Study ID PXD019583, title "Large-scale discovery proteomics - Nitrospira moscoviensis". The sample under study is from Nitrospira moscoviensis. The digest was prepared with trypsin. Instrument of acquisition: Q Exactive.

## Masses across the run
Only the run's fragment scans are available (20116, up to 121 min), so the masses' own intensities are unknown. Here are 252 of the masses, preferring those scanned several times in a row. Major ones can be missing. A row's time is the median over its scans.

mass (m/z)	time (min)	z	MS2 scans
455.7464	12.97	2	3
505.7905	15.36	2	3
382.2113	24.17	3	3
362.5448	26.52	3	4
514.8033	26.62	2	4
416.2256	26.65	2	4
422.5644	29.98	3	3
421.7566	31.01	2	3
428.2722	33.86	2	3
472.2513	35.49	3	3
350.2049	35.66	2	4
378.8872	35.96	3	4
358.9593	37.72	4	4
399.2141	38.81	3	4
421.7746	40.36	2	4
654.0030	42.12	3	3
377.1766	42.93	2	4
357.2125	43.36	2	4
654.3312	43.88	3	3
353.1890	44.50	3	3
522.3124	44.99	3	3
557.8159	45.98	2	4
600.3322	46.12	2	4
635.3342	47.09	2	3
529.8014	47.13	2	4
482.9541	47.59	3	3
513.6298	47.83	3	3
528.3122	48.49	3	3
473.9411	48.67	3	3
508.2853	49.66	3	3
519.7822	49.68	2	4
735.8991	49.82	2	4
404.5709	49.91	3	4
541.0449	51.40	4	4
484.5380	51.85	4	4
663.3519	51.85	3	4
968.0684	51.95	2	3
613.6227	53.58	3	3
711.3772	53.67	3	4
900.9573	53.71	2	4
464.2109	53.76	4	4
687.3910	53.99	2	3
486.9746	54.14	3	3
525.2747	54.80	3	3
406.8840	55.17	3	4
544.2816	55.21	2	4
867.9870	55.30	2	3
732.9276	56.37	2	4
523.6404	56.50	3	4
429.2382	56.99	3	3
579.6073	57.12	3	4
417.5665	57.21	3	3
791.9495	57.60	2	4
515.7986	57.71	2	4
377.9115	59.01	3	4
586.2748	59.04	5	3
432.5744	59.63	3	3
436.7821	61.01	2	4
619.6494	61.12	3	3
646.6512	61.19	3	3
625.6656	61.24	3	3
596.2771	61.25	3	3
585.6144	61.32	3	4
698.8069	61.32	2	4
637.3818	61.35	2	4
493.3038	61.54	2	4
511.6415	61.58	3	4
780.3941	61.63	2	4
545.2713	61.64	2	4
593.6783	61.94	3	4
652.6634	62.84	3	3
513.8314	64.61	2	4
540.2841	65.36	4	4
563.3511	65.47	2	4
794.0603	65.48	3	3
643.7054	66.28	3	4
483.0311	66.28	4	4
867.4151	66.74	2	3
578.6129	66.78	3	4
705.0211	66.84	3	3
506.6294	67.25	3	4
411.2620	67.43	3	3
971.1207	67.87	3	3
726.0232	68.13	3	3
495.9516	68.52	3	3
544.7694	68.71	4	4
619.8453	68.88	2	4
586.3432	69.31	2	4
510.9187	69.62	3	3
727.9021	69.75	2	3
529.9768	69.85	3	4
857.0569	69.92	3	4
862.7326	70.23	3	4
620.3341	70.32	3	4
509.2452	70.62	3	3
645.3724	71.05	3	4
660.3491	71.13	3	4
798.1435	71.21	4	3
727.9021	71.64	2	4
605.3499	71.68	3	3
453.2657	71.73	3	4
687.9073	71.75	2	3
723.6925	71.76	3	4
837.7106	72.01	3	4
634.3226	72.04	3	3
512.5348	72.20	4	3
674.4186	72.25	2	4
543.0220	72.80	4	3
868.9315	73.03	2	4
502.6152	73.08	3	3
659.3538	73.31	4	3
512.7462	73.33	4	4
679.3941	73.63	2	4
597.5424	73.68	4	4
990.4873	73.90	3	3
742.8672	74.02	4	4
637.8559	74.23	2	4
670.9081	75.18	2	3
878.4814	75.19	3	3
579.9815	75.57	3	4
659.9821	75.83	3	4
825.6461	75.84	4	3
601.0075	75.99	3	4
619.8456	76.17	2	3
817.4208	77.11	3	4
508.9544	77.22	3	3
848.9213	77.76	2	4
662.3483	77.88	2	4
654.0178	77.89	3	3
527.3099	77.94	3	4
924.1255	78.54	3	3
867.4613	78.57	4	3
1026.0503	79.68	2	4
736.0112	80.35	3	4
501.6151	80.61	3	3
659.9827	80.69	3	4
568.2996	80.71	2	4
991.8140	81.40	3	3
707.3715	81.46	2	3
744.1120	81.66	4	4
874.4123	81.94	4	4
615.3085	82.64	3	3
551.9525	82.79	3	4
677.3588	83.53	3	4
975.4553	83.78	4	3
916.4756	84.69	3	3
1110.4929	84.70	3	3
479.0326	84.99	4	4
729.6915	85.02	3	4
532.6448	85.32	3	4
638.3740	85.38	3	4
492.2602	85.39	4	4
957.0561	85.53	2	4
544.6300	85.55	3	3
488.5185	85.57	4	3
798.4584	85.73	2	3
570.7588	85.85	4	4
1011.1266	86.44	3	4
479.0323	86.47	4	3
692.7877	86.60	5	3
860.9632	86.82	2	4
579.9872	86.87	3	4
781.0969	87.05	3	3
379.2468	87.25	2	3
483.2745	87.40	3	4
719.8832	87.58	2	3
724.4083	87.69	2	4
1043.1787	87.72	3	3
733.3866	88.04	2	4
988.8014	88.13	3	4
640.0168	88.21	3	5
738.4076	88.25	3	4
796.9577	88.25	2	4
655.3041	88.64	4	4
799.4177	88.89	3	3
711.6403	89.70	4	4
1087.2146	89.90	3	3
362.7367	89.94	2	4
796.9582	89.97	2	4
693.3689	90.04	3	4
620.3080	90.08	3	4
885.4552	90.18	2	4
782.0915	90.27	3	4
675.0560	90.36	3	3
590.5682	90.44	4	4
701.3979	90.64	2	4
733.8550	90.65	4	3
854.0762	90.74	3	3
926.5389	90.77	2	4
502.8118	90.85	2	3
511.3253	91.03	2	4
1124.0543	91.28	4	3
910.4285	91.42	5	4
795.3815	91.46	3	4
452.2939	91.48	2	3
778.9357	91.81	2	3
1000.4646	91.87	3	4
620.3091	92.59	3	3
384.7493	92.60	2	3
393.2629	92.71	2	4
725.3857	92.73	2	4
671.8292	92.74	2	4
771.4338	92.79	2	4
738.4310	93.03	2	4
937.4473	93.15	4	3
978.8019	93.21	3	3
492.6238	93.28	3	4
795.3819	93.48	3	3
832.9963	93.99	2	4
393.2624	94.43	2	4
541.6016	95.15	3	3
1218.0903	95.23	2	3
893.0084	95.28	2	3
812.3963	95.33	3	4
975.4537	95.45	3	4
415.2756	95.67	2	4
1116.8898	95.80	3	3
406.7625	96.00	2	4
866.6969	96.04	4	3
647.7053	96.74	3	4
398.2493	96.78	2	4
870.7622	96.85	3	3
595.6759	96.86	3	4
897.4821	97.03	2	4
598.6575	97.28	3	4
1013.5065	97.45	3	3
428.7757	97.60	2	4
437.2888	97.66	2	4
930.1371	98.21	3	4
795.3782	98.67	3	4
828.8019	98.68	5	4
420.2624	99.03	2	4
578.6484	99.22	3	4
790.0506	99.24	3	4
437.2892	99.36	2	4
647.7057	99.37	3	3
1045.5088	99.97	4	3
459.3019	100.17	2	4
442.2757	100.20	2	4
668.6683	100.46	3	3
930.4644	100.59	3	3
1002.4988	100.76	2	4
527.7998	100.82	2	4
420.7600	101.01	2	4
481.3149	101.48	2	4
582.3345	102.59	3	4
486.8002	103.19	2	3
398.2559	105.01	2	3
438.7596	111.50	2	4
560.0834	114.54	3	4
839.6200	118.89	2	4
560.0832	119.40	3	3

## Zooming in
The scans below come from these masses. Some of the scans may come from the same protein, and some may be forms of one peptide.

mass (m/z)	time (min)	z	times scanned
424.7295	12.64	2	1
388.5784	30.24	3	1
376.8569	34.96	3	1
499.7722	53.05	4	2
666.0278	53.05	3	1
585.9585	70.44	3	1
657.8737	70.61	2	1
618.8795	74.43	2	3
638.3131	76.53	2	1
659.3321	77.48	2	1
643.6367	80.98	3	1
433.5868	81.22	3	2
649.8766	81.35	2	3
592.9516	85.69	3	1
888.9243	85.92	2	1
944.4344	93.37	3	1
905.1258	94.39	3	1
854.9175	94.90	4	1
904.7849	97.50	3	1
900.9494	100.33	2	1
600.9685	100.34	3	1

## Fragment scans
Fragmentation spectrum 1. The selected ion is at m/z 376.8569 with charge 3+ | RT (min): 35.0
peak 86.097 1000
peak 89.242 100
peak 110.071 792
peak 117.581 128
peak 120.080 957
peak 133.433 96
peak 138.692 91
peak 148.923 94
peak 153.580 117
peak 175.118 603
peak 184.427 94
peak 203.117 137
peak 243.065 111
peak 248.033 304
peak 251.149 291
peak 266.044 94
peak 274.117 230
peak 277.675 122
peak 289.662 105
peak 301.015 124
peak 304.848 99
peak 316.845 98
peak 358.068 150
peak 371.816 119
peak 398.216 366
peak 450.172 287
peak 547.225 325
Putative peptide: FLHLAPC[+57.0215]DR - 0.99
Source protein: Uncharacterized protein (NITMOv2_3243, A0A0K2GFA2)
Assigned peaks: {"86.097": "Imm-L/I", "110.071": "Imm-H", "120.080": "Imm-F", "175.118": "y1", "251.149": "internal LH", "274.117": "y4^2+", "398.216": "b3", "450.172": "y3", "547.225": "y4"}

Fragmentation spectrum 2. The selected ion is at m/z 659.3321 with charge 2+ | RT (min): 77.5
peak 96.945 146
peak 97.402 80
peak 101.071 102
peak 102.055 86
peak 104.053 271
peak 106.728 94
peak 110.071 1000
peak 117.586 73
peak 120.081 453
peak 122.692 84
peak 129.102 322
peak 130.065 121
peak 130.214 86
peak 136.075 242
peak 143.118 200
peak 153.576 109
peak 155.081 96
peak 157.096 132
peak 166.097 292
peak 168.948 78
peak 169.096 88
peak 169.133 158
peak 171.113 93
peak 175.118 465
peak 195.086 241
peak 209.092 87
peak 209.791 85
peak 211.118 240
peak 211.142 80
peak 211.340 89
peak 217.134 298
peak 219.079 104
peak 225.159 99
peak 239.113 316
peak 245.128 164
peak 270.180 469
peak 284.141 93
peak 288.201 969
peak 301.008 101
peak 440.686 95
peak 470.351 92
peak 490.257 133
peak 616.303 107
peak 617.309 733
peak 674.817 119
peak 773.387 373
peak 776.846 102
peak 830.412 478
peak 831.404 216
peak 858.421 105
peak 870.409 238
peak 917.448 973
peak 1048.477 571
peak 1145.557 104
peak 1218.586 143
Putative peptide: VGIMSGPWSDLR - 0.99
Source protein: Probable inorganic carbon transporter subunit DabA (dabA, A0A0K2GK39)
Assigned peaks: {"104.053": "Imm-M", "129.102": "a2", "143.118": "internal GI-28", "155.081": "internal GP", "157.096": "b2", "171.113": "internal GI", "175.118": "y1", "217.134": "internal IM-28", "219.079": "internal MS", "245.128": "internal IM", "270.180": "b3", "288.201": "y2", "490.257": "y4", "773.387": "y6", "830.412": "y7", "917.448": "y8", "1048.477": "y9", "1218.586": "y11"}

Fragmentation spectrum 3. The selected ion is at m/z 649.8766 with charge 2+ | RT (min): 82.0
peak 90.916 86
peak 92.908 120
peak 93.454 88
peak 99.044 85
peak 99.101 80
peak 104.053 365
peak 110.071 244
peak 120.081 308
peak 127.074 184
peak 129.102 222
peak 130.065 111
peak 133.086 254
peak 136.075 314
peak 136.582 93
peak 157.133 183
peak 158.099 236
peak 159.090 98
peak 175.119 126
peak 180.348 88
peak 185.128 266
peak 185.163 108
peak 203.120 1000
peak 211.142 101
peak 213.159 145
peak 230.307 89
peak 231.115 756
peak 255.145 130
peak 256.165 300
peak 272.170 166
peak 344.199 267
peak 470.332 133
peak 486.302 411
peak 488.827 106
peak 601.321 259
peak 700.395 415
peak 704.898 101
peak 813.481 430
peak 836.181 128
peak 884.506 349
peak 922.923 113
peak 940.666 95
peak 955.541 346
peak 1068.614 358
Putative peptide: MVLAAIVDITPR - 0.99
Source protein: histidine kinase (NITMOv2_0173, A0A0K2G6N9)
Assigned peaks: {"104.053": "Imm-M", "157.133": "internal LA-28", "175.119": "y1", "185.128": "internal LA", "185.163": "internal VL-28", "203.120": "a2", "213.159": "internal VL", "231.115": "b2", "255.145": "y2-17", "256.165": "internal LAA", "272.170": "y2", "344.199": "b3", "486.302": "y4", "601.321": "y5", "700.395": "y6", "813.481": "y7", "884.506": "y8", "955.541": "y9"}

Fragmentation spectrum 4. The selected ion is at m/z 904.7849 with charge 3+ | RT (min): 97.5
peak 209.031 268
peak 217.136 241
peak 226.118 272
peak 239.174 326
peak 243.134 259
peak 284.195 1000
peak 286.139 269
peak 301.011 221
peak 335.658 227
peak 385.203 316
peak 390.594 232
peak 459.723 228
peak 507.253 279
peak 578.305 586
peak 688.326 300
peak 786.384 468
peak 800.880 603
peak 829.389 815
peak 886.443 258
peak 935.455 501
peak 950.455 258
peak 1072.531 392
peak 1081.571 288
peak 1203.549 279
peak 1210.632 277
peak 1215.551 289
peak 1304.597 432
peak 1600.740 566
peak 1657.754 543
Putative peptide: IAVLGDMLELGPGAATMHEEVGGFAAR - 0.90
Source protein: UDP-N-acetylmuramoyl-tripeptide--D-alanyl-D-alanine ligase (murF, A0A0K2G873)
Assigned peaks: {"226.118": "internal PGA", "243.134": "internal LE", "284.195": "b3", "286.139": "internal LGD", "459.723": "y9-17^2+", "578.305": "y6", "688.326": "y13^2+", "800.880": "y16^2+", "829.389": "y17^2+", "935.455": "y9", "950.455": "y19^2+", "1072.531": "y10", "1203.549": "y11", "1304.597": "y12", "1600.740": "y16", "1657.754": "y17"}

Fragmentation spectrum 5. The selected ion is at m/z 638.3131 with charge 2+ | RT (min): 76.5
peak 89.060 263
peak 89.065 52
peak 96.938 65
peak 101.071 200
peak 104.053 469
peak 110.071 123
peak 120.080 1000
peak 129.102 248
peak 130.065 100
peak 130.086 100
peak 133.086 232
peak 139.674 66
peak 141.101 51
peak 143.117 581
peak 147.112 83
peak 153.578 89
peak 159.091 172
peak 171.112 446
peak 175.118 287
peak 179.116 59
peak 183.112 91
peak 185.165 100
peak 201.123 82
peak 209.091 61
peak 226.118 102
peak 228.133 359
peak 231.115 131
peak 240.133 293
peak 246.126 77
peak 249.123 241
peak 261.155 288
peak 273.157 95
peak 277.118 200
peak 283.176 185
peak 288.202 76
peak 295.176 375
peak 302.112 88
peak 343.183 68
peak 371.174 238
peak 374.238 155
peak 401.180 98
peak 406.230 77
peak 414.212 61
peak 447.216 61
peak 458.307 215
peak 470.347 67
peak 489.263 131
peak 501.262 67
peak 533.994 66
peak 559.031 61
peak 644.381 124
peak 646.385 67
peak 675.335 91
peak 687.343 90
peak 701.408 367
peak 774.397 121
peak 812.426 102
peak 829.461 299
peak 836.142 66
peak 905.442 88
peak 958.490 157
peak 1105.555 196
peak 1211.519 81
Putative peptide: no peptide assigned

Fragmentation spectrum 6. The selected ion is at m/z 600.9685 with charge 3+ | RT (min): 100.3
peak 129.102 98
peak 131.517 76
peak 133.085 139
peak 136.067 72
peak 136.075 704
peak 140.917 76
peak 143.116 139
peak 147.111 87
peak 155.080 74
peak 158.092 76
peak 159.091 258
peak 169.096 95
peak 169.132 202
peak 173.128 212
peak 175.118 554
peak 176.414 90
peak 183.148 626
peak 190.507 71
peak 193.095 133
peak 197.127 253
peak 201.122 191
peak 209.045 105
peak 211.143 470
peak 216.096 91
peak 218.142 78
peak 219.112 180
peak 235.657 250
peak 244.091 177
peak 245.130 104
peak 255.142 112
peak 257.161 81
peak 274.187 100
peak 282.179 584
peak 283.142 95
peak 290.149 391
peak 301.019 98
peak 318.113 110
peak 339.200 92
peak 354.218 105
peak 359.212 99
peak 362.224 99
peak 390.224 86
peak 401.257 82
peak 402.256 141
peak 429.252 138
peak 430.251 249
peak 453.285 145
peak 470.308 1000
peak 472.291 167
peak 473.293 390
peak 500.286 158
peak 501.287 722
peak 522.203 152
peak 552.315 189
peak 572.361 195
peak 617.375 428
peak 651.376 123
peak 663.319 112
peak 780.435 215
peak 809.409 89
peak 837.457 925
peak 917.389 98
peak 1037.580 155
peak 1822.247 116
Putative peptide: FGGEMLESLGYFPVVR - 0.99
Source protein: histidine kinase (NITMOv2_0173, A0A0K2G6N9)
Assigned peaks: {"136.075": "Imm-Y", "158.092": "y1-17", "175.118": "y1", "235.657": "y4^2+", "244.091": "internal GGE", "257.161": "y2-17", "274.187": "y2", "318.113": "internal GEM", "453.285": "y4-17", "470.308": "y4", "522.203": "b5", "617.375": "y5", "780.435": "y6", "837.457": "y7", "1037.580": "y9"}

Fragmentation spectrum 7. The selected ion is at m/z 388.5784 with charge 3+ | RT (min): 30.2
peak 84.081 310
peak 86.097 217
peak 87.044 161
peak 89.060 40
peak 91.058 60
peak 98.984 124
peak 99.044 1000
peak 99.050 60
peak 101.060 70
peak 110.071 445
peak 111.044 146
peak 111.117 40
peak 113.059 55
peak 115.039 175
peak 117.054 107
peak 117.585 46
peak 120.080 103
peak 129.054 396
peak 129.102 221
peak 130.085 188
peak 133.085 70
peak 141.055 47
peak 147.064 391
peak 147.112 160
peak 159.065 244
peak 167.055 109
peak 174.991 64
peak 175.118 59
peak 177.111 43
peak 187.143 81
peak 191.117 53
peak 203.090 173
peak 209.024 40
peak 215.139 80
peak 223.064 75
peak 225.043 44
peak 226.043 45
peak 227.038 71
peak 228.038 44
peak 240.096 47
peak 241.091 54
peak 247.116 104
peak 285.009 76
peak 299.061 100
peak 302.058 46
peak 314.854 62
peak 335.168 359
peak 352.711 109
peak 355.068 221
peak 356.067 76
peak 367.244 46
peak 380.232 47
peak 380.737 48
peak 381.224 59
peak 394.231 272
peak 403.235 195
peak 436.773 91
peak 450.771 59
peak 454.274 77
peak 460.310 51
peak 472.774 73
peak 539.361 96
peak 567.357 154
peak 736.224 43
Putative peptide: RPLSLHTLVK - 0.99
Source protein: histidine kinase (NITMOv2_0173, A0A0K2G6N9)
Assigned peaks: {"84.081": "Imm-K-17", "86.097": "Imm-L/I", "110.071": "Imm-H", "129.102": "y1-18", "130.085": "y1-17", "147.112": "y1", "175.118": "b3-18^2+", "352.711": "b6^2+", "367.244": "b3", "394.231": "b7-18^2+", "403.235": "b7^2+", "450.771": "b8-18^2+", "454.274": "b4", "460.310": "y4", "539.361": "a5", "567.357": "b5"}

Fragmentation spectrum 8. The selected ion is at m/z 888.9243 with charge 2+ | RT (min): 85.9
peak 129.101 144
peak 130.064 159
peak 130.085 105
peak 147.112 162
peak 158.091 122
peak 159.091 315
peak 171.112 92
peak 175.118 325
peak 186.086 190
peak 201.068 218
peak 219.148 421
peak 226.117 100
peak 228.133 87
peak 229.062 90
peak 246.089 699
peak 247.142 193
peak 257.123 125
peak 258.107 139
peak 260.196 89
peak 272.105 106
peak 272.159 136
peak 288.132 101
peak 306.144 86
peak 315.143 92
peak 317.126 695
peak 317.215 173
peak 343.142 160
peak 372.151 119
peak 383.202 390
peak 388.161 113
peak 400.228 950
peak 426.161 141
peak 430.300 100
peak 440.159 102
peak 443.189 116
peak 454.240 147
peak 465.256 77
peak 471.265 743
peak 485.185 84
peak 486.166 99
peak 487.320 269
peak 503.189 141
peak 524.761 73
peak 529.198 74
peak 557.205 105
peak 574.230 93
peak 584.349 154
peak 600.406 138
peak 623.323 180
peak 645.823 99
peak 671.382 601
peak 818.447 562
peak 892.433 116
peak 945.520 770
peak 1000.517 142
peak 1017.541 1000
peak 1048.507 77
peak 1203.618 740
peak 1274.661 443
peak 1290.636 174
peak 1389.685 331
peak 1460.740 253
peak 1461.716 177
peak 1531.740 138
Putative peptide: MNAADAWQAFSIAPQR - 0.99
Source protein: histidine kinase (NITMOv2_0173, A0A0K2G6N9)
Assigned peaks: {"158.091": "y1-17", "159.091": "Imm-W", "175.118": "y1", "186.086": "internal NA", "226.117": "internal PQ", "229.062": "b2-17", "246.089": "b2", "257.123": "internal NAA", "258.107": "internal AAD", "272.159": "internal SIA", "288.132": "internal AFS-18", "306.144": "internal AFS", "315.143": "internal WQ", "317.126": "b3", "372.151": "internal NAAD", "383.202": "y3-17", "388.161": "b4", "400.228": "y3", "454.240": "y4-17", "471.265": "y4", "486.166": "b5-17", "503.189": "b5", "557.205": "b6-17", "574.230": "b6", "584.349": "y5", "671.382": "y6", "818.447": "y7", "1000.517": "y9-17", "1017.541": "y9", "1203.618": "y10", "1274.661": "y11", "1389.685": "y12"}

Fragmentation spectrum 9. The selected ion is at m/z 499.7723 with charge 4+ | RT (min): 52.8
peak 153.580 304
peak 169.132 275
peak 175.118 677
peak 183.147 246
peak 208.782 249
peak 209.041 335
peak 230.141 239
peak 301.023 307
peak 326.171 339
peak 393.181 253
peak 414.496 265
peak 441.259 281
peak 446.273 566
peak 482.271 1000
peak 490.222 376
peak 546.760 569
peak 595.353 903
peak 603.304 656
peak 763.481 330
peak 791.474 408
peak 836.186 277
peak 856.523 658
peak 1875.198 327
Putative peptide: LRPDLPVILC[+57.0215]TGSDQRR - 0.90
Source protein: histidine kinase (NITMOv2_0173, A0A0K2G6N9)
Assigned peaks: {"175.118": "y1", "230.141": "y3^2+", "326.171": "internal PDL", "482.271": "b4", "490.222": "y8^2+", "546.760": "y9^2+", "595.353": "b5", "603.304": "y10^2+", "763.481": "a7", "791.474": "b7"}

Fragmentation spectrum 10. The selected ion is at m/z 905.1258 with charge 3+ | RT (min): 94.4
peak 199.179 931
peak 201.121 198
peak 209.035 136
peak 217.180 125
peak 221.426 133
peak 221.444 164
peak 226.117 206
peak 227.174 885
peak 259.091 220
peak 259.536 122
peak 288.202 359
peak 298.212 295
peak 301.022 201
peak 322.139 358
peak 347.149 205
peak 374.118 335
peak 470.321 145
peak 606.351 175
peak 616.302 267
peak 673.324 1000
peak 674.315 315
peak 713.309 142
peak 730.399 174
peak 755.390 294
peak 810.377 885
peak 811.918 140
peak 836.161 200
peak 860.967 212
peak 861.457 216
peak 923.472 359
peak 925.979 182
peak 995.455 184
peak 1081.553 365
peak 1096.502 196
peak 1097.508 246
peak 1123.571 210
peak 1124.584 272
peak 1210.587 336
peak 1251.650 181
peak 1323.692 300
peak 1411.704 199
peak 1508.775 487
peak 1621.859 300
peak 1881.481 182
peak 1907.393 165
Putative peptide: LLTGYADEEVLGQSLSLLHGPQTDR via the M+1 peak - 0.70; alternatively LLTGYADEEVLGQ[+0.9840]SLSLLHGPQTDR - 0.10
A deamidated peptide is hard to tell from a heavier isotope of the unmodified one.
Source protein: histidine kinase (NITMOv2_0173, A0A0K2G6N9), if the peptide is right
Assigned peaks (first sequence): {"199.179": "a2", "201.121": "internal SL", "226.117": "internal PQ", "227.174": "b2", "259.091": "internal EE", "322.139": "internal TGY", "374.118": "internal DEE", "616.302": "y5", "673.324": "y6", "810.377": "y7", "860.967": "y16^2+", "923.472": "y8", "1123.571": "y10", "1124.584": "y10 isotope", "1323.692": "y12", "1508.775": "y14", "1621.859": "y15"}

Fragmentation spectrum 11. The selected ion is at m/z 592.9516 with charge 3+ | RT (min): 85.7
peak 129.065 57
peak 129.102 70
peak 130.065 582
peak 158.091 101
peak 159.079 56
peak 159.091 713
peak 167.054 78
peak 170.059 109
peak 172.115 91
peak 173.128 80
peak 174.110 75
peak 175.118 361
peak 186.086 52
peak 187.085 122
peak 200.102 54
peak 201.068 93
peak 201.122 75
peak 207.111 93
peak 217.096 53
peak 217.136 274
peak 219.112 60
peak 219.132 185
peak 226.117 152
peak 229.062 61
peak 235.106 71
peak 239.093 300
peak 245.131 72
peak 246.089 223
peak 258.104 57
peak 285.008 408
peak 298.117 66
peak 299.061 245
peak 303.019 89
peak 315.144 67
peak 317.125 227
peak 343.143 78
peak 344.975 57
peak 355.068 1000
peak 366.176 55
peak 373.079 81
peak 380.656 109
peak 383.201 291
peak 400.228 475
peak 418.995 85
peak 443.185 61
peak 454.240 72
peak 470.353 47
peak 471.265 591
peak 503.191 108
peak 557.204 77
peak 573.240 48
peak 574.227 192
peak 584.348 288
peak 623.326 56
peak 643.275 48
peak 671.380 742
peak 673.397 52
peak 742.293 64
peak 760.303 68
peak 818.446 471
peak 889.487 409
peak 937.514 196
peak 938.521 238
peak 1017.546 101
Same neutral mass as scan 8, in a different charge state and at about the same time. Recurring here: scan 8's b6, y1, y3, y4, y5, y6, y7 and y9.
Putative peptide: MNAADAWQAFSIAPQR - 0.99
Source protein: histidine kinase (NITMOv2_0173, A0A0K2G6N9)
Assigned peaks: {"158.091": "y1-17", "159.091": "Imm-W", "173.128": "internal SI-28", "175.118": "y1", "186.086": "internal NA", "200.102": "internal QA", "201.122": "internal SI", "207.111": "internal FS-28", "217.096": "internal FS-18", "219.112": "internal AF", "226.117": "internal PQ", "229.062": "b2-17", "235.106": "internal FS", "246.089": "b2", "315.144": "internal WQ", "317.125": "b3", "383.201": "y3-17", "400.228": "y3", "454.240": "y4-17", "471.265": "y4", "503.191": "b5", "557.204": "b6-17", "574.227": "b6", "584.348": "y5", "671.380": "y6", "742.293": "b7-18", "760.303": "b7", "818.446": "y7", "889.487": "y8", "1017.546": "y9"}

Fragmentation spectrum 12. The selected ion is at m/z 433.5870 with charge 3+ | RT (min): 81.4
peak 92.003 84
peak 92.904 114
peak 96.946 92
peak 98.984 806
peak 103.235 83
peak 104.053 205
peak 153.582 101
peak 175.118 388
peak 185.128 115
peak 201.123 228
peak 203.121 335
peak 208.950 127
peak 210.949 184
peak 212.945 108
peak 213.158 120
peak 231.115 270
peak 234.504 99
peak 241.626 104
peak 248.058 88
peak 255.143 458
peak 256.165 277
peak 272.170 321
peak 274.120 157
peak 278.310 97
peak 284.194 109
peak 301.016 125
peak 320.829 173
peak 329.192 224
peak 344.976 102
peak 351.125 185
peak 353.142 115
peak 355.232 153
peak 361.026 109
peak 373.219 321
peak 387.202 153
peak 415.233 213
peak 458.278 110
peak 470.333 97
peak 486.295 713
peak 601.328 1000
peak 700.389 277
The same neutral mass as scan 3, in a different charge state. Recurring here: scan 3's b2, y1, y2, y4, y5 and y6.
Putative peptide: MVLAAIVDITPR - 0.99
Source protein: histidine kinase (NITMOv2_0173, A0A0K2G6N9)
Assigned peaks: {"104.053": "Imm-M", "175.118": "y1", "185.128": "internal LA", "203.121": "a2", "213.158": "internal VL", "231.115": "b2", "255.143": "y2-17", "256.165": "internal LAA", "272.170": "y2", "284.194": "internal VLA", "355.232": "internal VLAA", "373.219": "y3", "415.233": "b4", "486.295": "y4", "601.328": "y5", "700.389": "y6"}

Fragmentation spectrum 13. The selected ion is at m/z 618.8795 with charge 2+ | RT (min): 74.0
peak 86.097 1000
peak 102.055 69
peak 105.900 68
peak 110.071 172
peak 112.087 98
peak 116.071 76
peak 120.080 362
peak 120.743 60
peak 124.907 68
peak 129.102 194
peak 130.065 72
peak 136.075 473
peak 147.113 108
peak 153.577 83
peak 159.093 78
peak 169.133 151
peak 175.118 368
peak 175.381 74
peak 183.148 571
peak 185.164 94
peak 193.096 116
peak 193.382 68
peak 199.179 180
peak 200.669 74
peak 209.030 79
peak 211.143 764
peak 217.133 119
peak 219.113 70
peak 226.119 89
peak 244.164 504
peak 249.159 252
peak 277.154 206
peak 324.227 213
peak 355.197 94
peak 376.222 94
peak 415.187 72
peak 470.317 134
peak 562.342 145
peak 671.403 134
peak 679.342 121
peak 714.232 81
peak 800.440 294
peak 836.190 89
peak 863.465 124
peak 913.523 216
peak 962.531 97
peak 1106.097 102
Putative peptide: IPLIESVLQPK - 0.99
Source protein: Protein HflK (hflK, A0A0K2GI56)
Assigned peaks: {"86.097": "Imm-L/I", "102.055": "Imm-E", "129.102": "y1-18", "147.113": "y1", "183.148": "a2", "211.143": "b2", "226.119": "internal QP", "244.164": "y2", "324.227": "b3", "355.197": "y3-17", "562.342": "y10^2+", "671.403": "y6", "800.440": "y7", "913.523": "y8"}

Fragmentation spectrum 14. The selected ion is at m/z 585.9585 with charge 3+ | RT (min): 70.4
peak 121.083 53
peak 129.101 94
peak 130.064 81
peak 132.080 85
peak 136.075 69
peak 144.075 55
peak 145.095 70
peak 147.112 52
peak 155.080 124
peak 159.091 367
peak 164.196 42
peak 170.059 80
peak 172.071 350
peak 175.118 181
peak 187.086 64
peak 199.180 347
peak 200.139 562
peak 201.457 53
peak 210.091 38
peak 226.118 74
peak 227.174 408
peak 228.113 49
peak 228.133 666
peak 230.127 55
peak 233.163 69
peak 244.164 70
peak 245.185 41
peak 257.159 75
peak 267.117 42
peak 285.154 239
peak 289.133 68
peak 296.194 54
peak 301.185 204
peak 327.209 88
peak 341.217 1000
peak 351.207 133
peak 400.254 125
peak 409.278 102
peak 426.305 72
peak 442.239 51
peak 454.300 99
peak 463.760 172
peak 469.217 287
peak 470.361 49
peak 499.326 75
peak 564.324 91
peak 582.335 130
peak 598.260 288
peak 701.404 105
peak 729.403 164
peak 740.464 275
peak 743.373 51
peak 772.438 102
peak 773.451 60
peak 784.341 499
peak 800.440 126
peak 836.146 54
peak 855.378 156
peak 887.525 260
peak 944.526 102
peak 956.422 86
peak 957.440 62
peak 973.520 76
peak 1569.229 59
Putative peptide: LGRPGTFATAWEYMR - 0.99
Source protein: Probable inorganic carbon transporter subunit DabA (dabA, A0A0K2GK39)
Assigned peaks: {"136.075": "Imm-Y", "159.091": "Imm-W", "175.118": "y1", "289.133": "y2-17", "327.209": "b3", "442.239": "b9-18^2+", "469.217": "y3", "564.324": "b6-18", "582.335": "b6", "598.260": "y4", "701.404": "a7", "729.403": "b7", "772.438": "a8", "784.341": "y5", "800.440": "b8", "855.378": "y6", "956.422": "y7"}
Apparently also in the isolation window: NGLFGAIVVGPK, charge 2, m/z 586.34; its peaks: y1 147.112, b2 172.071, y2 244.164, b3 285.154, y3 301.185, y4 400.254, y8 740.464, y9 887.525

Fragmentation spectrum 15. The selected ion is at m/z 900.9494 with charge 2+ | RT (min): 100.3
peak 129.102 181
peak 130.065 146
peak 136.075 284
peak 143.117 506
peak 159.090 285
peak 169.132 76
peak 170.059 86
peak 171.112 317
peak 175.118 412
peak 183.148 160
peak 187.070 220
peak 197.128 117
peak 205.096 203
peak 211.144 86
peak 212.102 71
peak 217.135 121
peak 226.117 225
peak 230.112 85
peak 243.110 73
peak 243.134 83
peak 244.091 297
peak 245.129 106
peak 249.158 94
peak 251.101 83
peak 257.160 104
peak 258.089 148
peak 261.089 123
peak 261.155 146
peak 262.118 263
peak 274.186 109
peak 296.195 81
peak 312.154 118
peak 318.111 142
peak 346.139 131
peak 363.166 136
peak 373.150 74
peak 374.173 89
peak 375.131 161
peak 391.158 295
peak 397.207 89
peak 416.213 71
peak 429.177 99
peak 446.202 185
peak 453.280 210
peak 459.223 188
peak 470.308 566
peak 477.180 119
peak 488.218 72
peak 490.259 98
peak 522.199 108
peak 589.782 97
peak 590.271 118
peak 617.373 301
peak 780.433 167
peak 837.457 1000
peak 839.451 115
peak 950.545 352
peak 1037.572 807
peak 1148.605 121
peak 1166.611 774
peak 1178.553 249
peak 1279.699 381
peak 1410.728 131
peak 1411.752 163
The same neutral mass as scan 6, at another charge and at about the same time. The peaks in common include scan 6's b5, y1, y2, y4, y5, y6, y7 and y9.
Putative peptide: FGGEMLESLGYFPVVR - 0.99
Source protein: histidine kinase (NITMOv2_0173, A0A0K2G6N9)
Assigned peaks: {"136.075": "Imm-Y", "143.117": "internal LG-28", "169.132": "internal PV-28", "171.112": "internal LG", "175.118": "y1", "187.070": "internal GE", "197.128": "internal PV", "205.096": "b2", "217.135": "internal ML-28", "243.134": "internal LE", "244.091": "internal GGE", "245.129": "internal ML", "257.160": "y2-17", "261.089": "internal EM", "262.118": "b3", "274.186": "y2", "296.195": "internal PVV", "318.111": "internal GEM", "363.166": "a4", "373.150": "b4-18", "374.173": "internal EML", "375.131": "internal GGEM", "391.158": "b4", "453.280": "y4-17", "470.308": "y4", "522.199": "b5", "617.373": "y5", "780.433": "y6", "837.457": "y7", "950.545": "y8", "1037.572": "y9", "1148.605": "y10-18", "1166.611": "y10", "1279.699": "y11", "1410.728": "y12"}

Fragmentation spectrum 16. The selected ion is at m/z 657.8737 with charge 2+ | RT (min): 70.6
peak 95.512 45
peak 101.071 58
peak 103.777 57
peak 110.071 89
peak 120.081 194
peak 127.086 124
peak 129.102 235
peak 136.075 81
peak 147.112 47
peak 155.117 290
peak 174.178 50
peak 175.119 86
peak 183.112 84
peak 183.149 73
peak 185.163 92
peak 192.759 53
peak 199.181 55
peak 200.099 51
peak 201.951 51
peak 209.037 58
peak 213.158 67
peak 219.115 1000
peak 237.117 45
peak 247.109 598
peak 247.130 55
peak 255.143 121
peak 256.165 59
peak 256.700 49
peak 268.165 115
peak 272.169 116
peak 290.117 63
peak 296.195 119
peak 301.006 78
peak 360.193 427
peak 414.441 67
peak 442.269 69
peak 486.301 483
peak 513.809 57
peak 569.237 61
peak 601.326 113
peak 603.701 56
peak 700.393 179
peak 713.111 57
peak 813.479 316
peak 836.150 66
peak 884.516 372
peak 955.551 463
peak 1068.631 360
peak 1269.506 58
Against scan 12, this peptide measures about 15.99 Da heavier. Shared peaks include that scan's y1, y2, y4, y5 and y6. Shifted by that mass: scan 12's b2 to 247.109.
Putative peptide: M[+15.9949]VLAAIVDITPR - 0.99
Source protein: histidine kinase (NITMOv2_0173, A0A0K2G6N9)
Assigned peaks: {"175.119": "y1", "183.112": "b2-64", "185.163": "internal VL-28", "213.158": "internal VL", "219.115": "a2", "247.109": "b2", "255.143": "y2-17", "256.165": "internal LAA", "272.169": "y2", "296.195": "b3-64", "360.193": "b3", "486.301": "y4", "601.326": "y5", "700.393": "y6", "813.479": "y7", "884.516": "y8", "955.551": "y9", "1068.631": "y10"}

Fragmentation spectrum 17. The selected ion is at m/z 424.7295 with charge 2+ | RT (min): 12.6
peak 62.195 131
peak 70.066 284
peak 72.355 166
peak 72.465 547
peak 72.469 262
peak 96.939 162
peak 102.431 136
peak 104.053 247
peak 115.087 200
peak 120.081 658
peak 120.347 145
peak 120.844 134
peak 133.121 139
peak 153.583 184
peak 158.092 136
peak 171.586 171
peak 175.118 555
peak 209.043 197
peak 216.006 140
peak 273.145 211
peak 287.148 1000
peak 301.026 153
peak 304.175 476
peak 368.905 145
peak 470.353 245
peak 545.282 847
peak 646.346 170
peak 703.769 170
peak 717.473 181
Putative peptide: FRPAAMR - 0.60
Source protein: UDP-N-acetylmuramoyl-tripeptide--D-alanyl-D-alanine ligase (murF, A0A0K2G873), if the peptide is right
Assigned peaks: {"70.066": "Imm-P", "104.053": "Imm-M", "120.081": "Imm-F", "158.092": "y1-17", "175.118": "y1", "273.145": "y5^2+", "287.148": "b2-17", "304.175": "b2", "545.282": "y5"}

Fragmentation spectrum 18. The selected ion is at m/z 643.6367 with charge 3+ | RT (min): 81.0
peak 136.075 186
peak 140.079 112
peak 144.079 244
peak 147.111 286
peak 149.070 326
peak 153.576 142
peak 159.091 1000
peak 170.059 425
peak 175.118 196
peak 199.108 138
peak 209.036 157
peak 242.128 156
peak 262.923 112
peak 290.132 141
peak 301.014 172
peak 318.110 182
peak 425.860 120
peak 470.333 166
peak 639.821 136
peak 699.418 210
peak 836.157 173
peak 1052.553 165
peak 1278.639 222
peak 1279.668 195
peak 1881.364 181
Putative peptide: WMDAFPESEHGPVWLK - 0.90
Source protein: Probable inorganic carbon transporter subunit DabA (dabA, A0A0K2GK39)
Assigned peaks: {"147.111": "y1", "159.091": "Imm-W", "290.132": "a2", "318.110": "internal MDA", "639.821": "y11^2+", "699.418": "y6", "1052.553": "y9", "1278.639": "y11"}

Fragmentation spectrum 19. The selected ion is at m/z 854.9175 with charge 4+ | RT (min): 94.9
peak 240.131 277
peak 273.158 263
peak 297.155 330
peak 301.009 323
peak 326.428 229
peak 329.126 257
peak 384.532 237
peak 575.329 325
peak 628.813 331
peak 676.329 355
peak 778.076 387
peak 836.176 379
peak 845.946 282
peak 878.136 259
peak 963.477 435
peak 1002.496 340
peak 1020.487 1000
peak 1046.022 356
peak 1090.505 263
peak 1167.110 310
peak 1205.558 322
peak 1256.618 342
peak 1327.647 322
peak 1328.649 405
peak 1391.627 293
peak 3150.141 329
Putative peptide: APPN[+0.9840]SSPASTLDTHLQSAQALAHVGSWDWTIR via the M+1 peak - 0.35; alternatively APPNSSPASTLDTHLQSAQ[+0.9840]ALAHVGSWDWTIR via the M+1 peak - 0.10; alternatively APPNSSPASTLDTHLQ[+0.9840]SAQALAHVGSWDWTIR via the M+1 peak - 0.10
Source protein: histidine kinase (NITMOv2_0173, A0A0K2G6N9), if the peptide is right
Assigned peaks (first sequence): {"575.329": "y4", "628.813": "y10^2+", "963.477": "y7", "1020.487": "y8", "1256.618": "y10", "1327.647": "y11", "1328.649": "y11 isotope"}

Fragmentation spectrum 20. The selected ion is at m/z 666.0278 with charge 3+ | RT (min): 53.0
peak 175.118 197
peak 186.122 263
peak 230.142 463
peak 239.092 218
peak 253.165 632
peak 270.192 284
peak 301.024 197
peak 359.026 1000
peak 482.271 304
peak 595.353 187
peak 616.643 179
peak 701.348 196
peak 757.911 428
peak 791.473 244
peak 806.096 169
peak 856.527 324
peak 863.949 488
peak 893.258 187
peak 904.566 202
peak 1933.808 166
Same neutral mass as scan 9, at another charge and at about the same time. Recurring here: that scan's b4, b5, b7, y1 and y3^2+.
Putative peptide: LRPDLPVILC[+57.0215]TGSDQRR - 0.90
Source protein: histidine kinase (NITMOv2_0173, A0A0K2G6N9)
Assigned peaks: {"175.118": "y1", "230.142": "y3^2+", "253.165": "b2-17", "270.192": "b2", "482.271": "b4", "595.353": "b5", "757.911": "y13^2+", "791.473": "b7", "863.949": "y15^2+", "904.566": "b8"}

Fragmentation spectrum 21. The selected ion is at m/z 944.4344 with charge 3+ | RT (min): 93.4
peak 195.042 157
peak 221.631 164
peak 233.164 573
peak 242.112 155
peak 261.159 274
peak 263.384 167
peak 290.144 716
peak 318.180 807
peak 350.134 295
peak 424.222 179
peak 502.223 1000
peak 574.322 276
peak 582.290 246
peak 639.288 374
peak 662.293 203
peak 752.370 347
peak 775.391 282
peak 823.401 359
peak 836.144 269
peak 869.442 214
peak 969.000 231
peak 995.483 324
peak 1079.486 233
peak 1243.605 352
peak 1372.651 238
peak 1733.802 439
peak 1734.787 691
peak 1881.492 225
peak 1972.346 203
Putative peptide: IFGYEPGSVM[+15.9949]PTYETFTAALHPDDR via the M+1 peak - 0.85; alternatively IFGYEP[+15.9949]GSVMPTYETFTAALHPDDR via the M+1 peak - 0.05
Localization is not certain.
Source protein: histidine kinase (NITMOv2_0173, A0A0K2G6N9)
Assigned peaks (first sequence): {"233.164": "a2", "242.112": "internal PGS", "261.159": "b2", "290.144": "y2", "318.180": "b3", "350.134": "internal GYE", "502.223": "y4", "639.288": "y5", "752.370": "y6", "823.401": "y7", "995.483": "y9", "1079.486": "b10-18", "1243.605": "y11", "1372.651": "y12", "1733.802": "y15"}

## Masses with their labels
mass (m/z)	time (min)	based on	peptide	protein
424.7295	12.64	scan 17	FRPAAMR (uncertain)	murF, if the peptide is right
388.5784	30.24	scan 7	RPLSLHTLVK	histidine kinase (A0A0K2G6N9)
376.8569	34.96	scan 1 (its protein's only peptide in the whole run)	FLHLAPC[+57.0215]DR	Uncharacterized protein (A0A0K2GFA2) (rests on one peptide)
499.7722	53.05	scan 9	LRPDLPVILC[+57.0215]TGSDQRR	histidine kinase (A0A0K2G6N9)
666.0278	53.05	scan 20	LRPDLPVILC[+57.0215]TGSDQRR	histidine kinase (A0A0K2G6N9)
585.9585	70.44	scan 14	LGRPGTFATAWEYMR	dabA
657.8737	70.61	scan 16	M[+15.9949]VLAAIVDITPR	histidine kinase (A0A0K2G6N9)
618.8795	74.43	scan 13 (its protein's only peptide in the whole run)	IPLIESVLQPK	hflK (rests on one peptide)
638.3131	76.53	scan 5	unassigned	-
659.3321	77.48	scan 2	VGIMSGPWSDLR	dabA
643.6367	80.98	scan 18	WMDAFPESEHGPVWLK	dabA
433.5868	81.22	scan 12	MVLAAIVDITPR	histidine kinase (A0A0K2G6N9)
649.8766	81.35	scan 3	MVLAAIVDITPR	histidine kinase (A0A0K2G6N9)
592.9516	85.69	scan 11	MNAADAWQAFSIAPQR	histidine kinase (A0A0K2G6N9)
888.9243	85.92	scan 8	MNAADAWQAFSIAPQR	histidine kinase (A0A0K2G6N9)
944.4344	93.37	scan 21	IFGYEPGSVM[+15.9949]PTYETFTAALHPDDR via the M+1 peak (site uncertain)	histidine kinase (A0A0K2G6N9)
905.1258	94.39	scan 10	LLTGYADEEVLGQSLSLLHGPQTDR via the M+1 peak (uncertain)	histidine kinase (A0A0K2G6N9), if the peptide is right
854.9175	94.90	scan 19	APPN[+0.9840]SSPASTLDTHLQSAQALAHVGSWDWTIR via the M+1 peak (only a guess)	histidine kinase (A0A0K2G6N9), if the peptide is right
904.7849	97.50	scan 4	IAVLGDMLELGPGAATMHEEVGGFAAR	murF
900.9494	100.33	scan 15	FGGEMLESLGYFPVVR	histidine kinase (A0A0K2G6N9)
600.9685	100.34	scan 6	FGGEMLESLGYFPVVR	histidine kinase (A0A0K2G6N9)

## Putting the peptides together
- Scans 2, 14 and 18: 3 peptides of Probable inorganic carbon transporter subunit DabA (dabA, A0A0K2GK39). These scans cover residues 332-346, 437-452 and 984-995 of its 1079 residues.
- Scans 3, 6, 7, 8, 9, 11, 12, 15, 16, 20 and 21: 6 peptides of histidine kinase (NITMOv2_0173, A0A0K2G6N9). These scans cover residues 200-224, 401-412, 628-637, 822-853 and 878-894 of its 956 residues. Scans 10 and 19 may belong here too.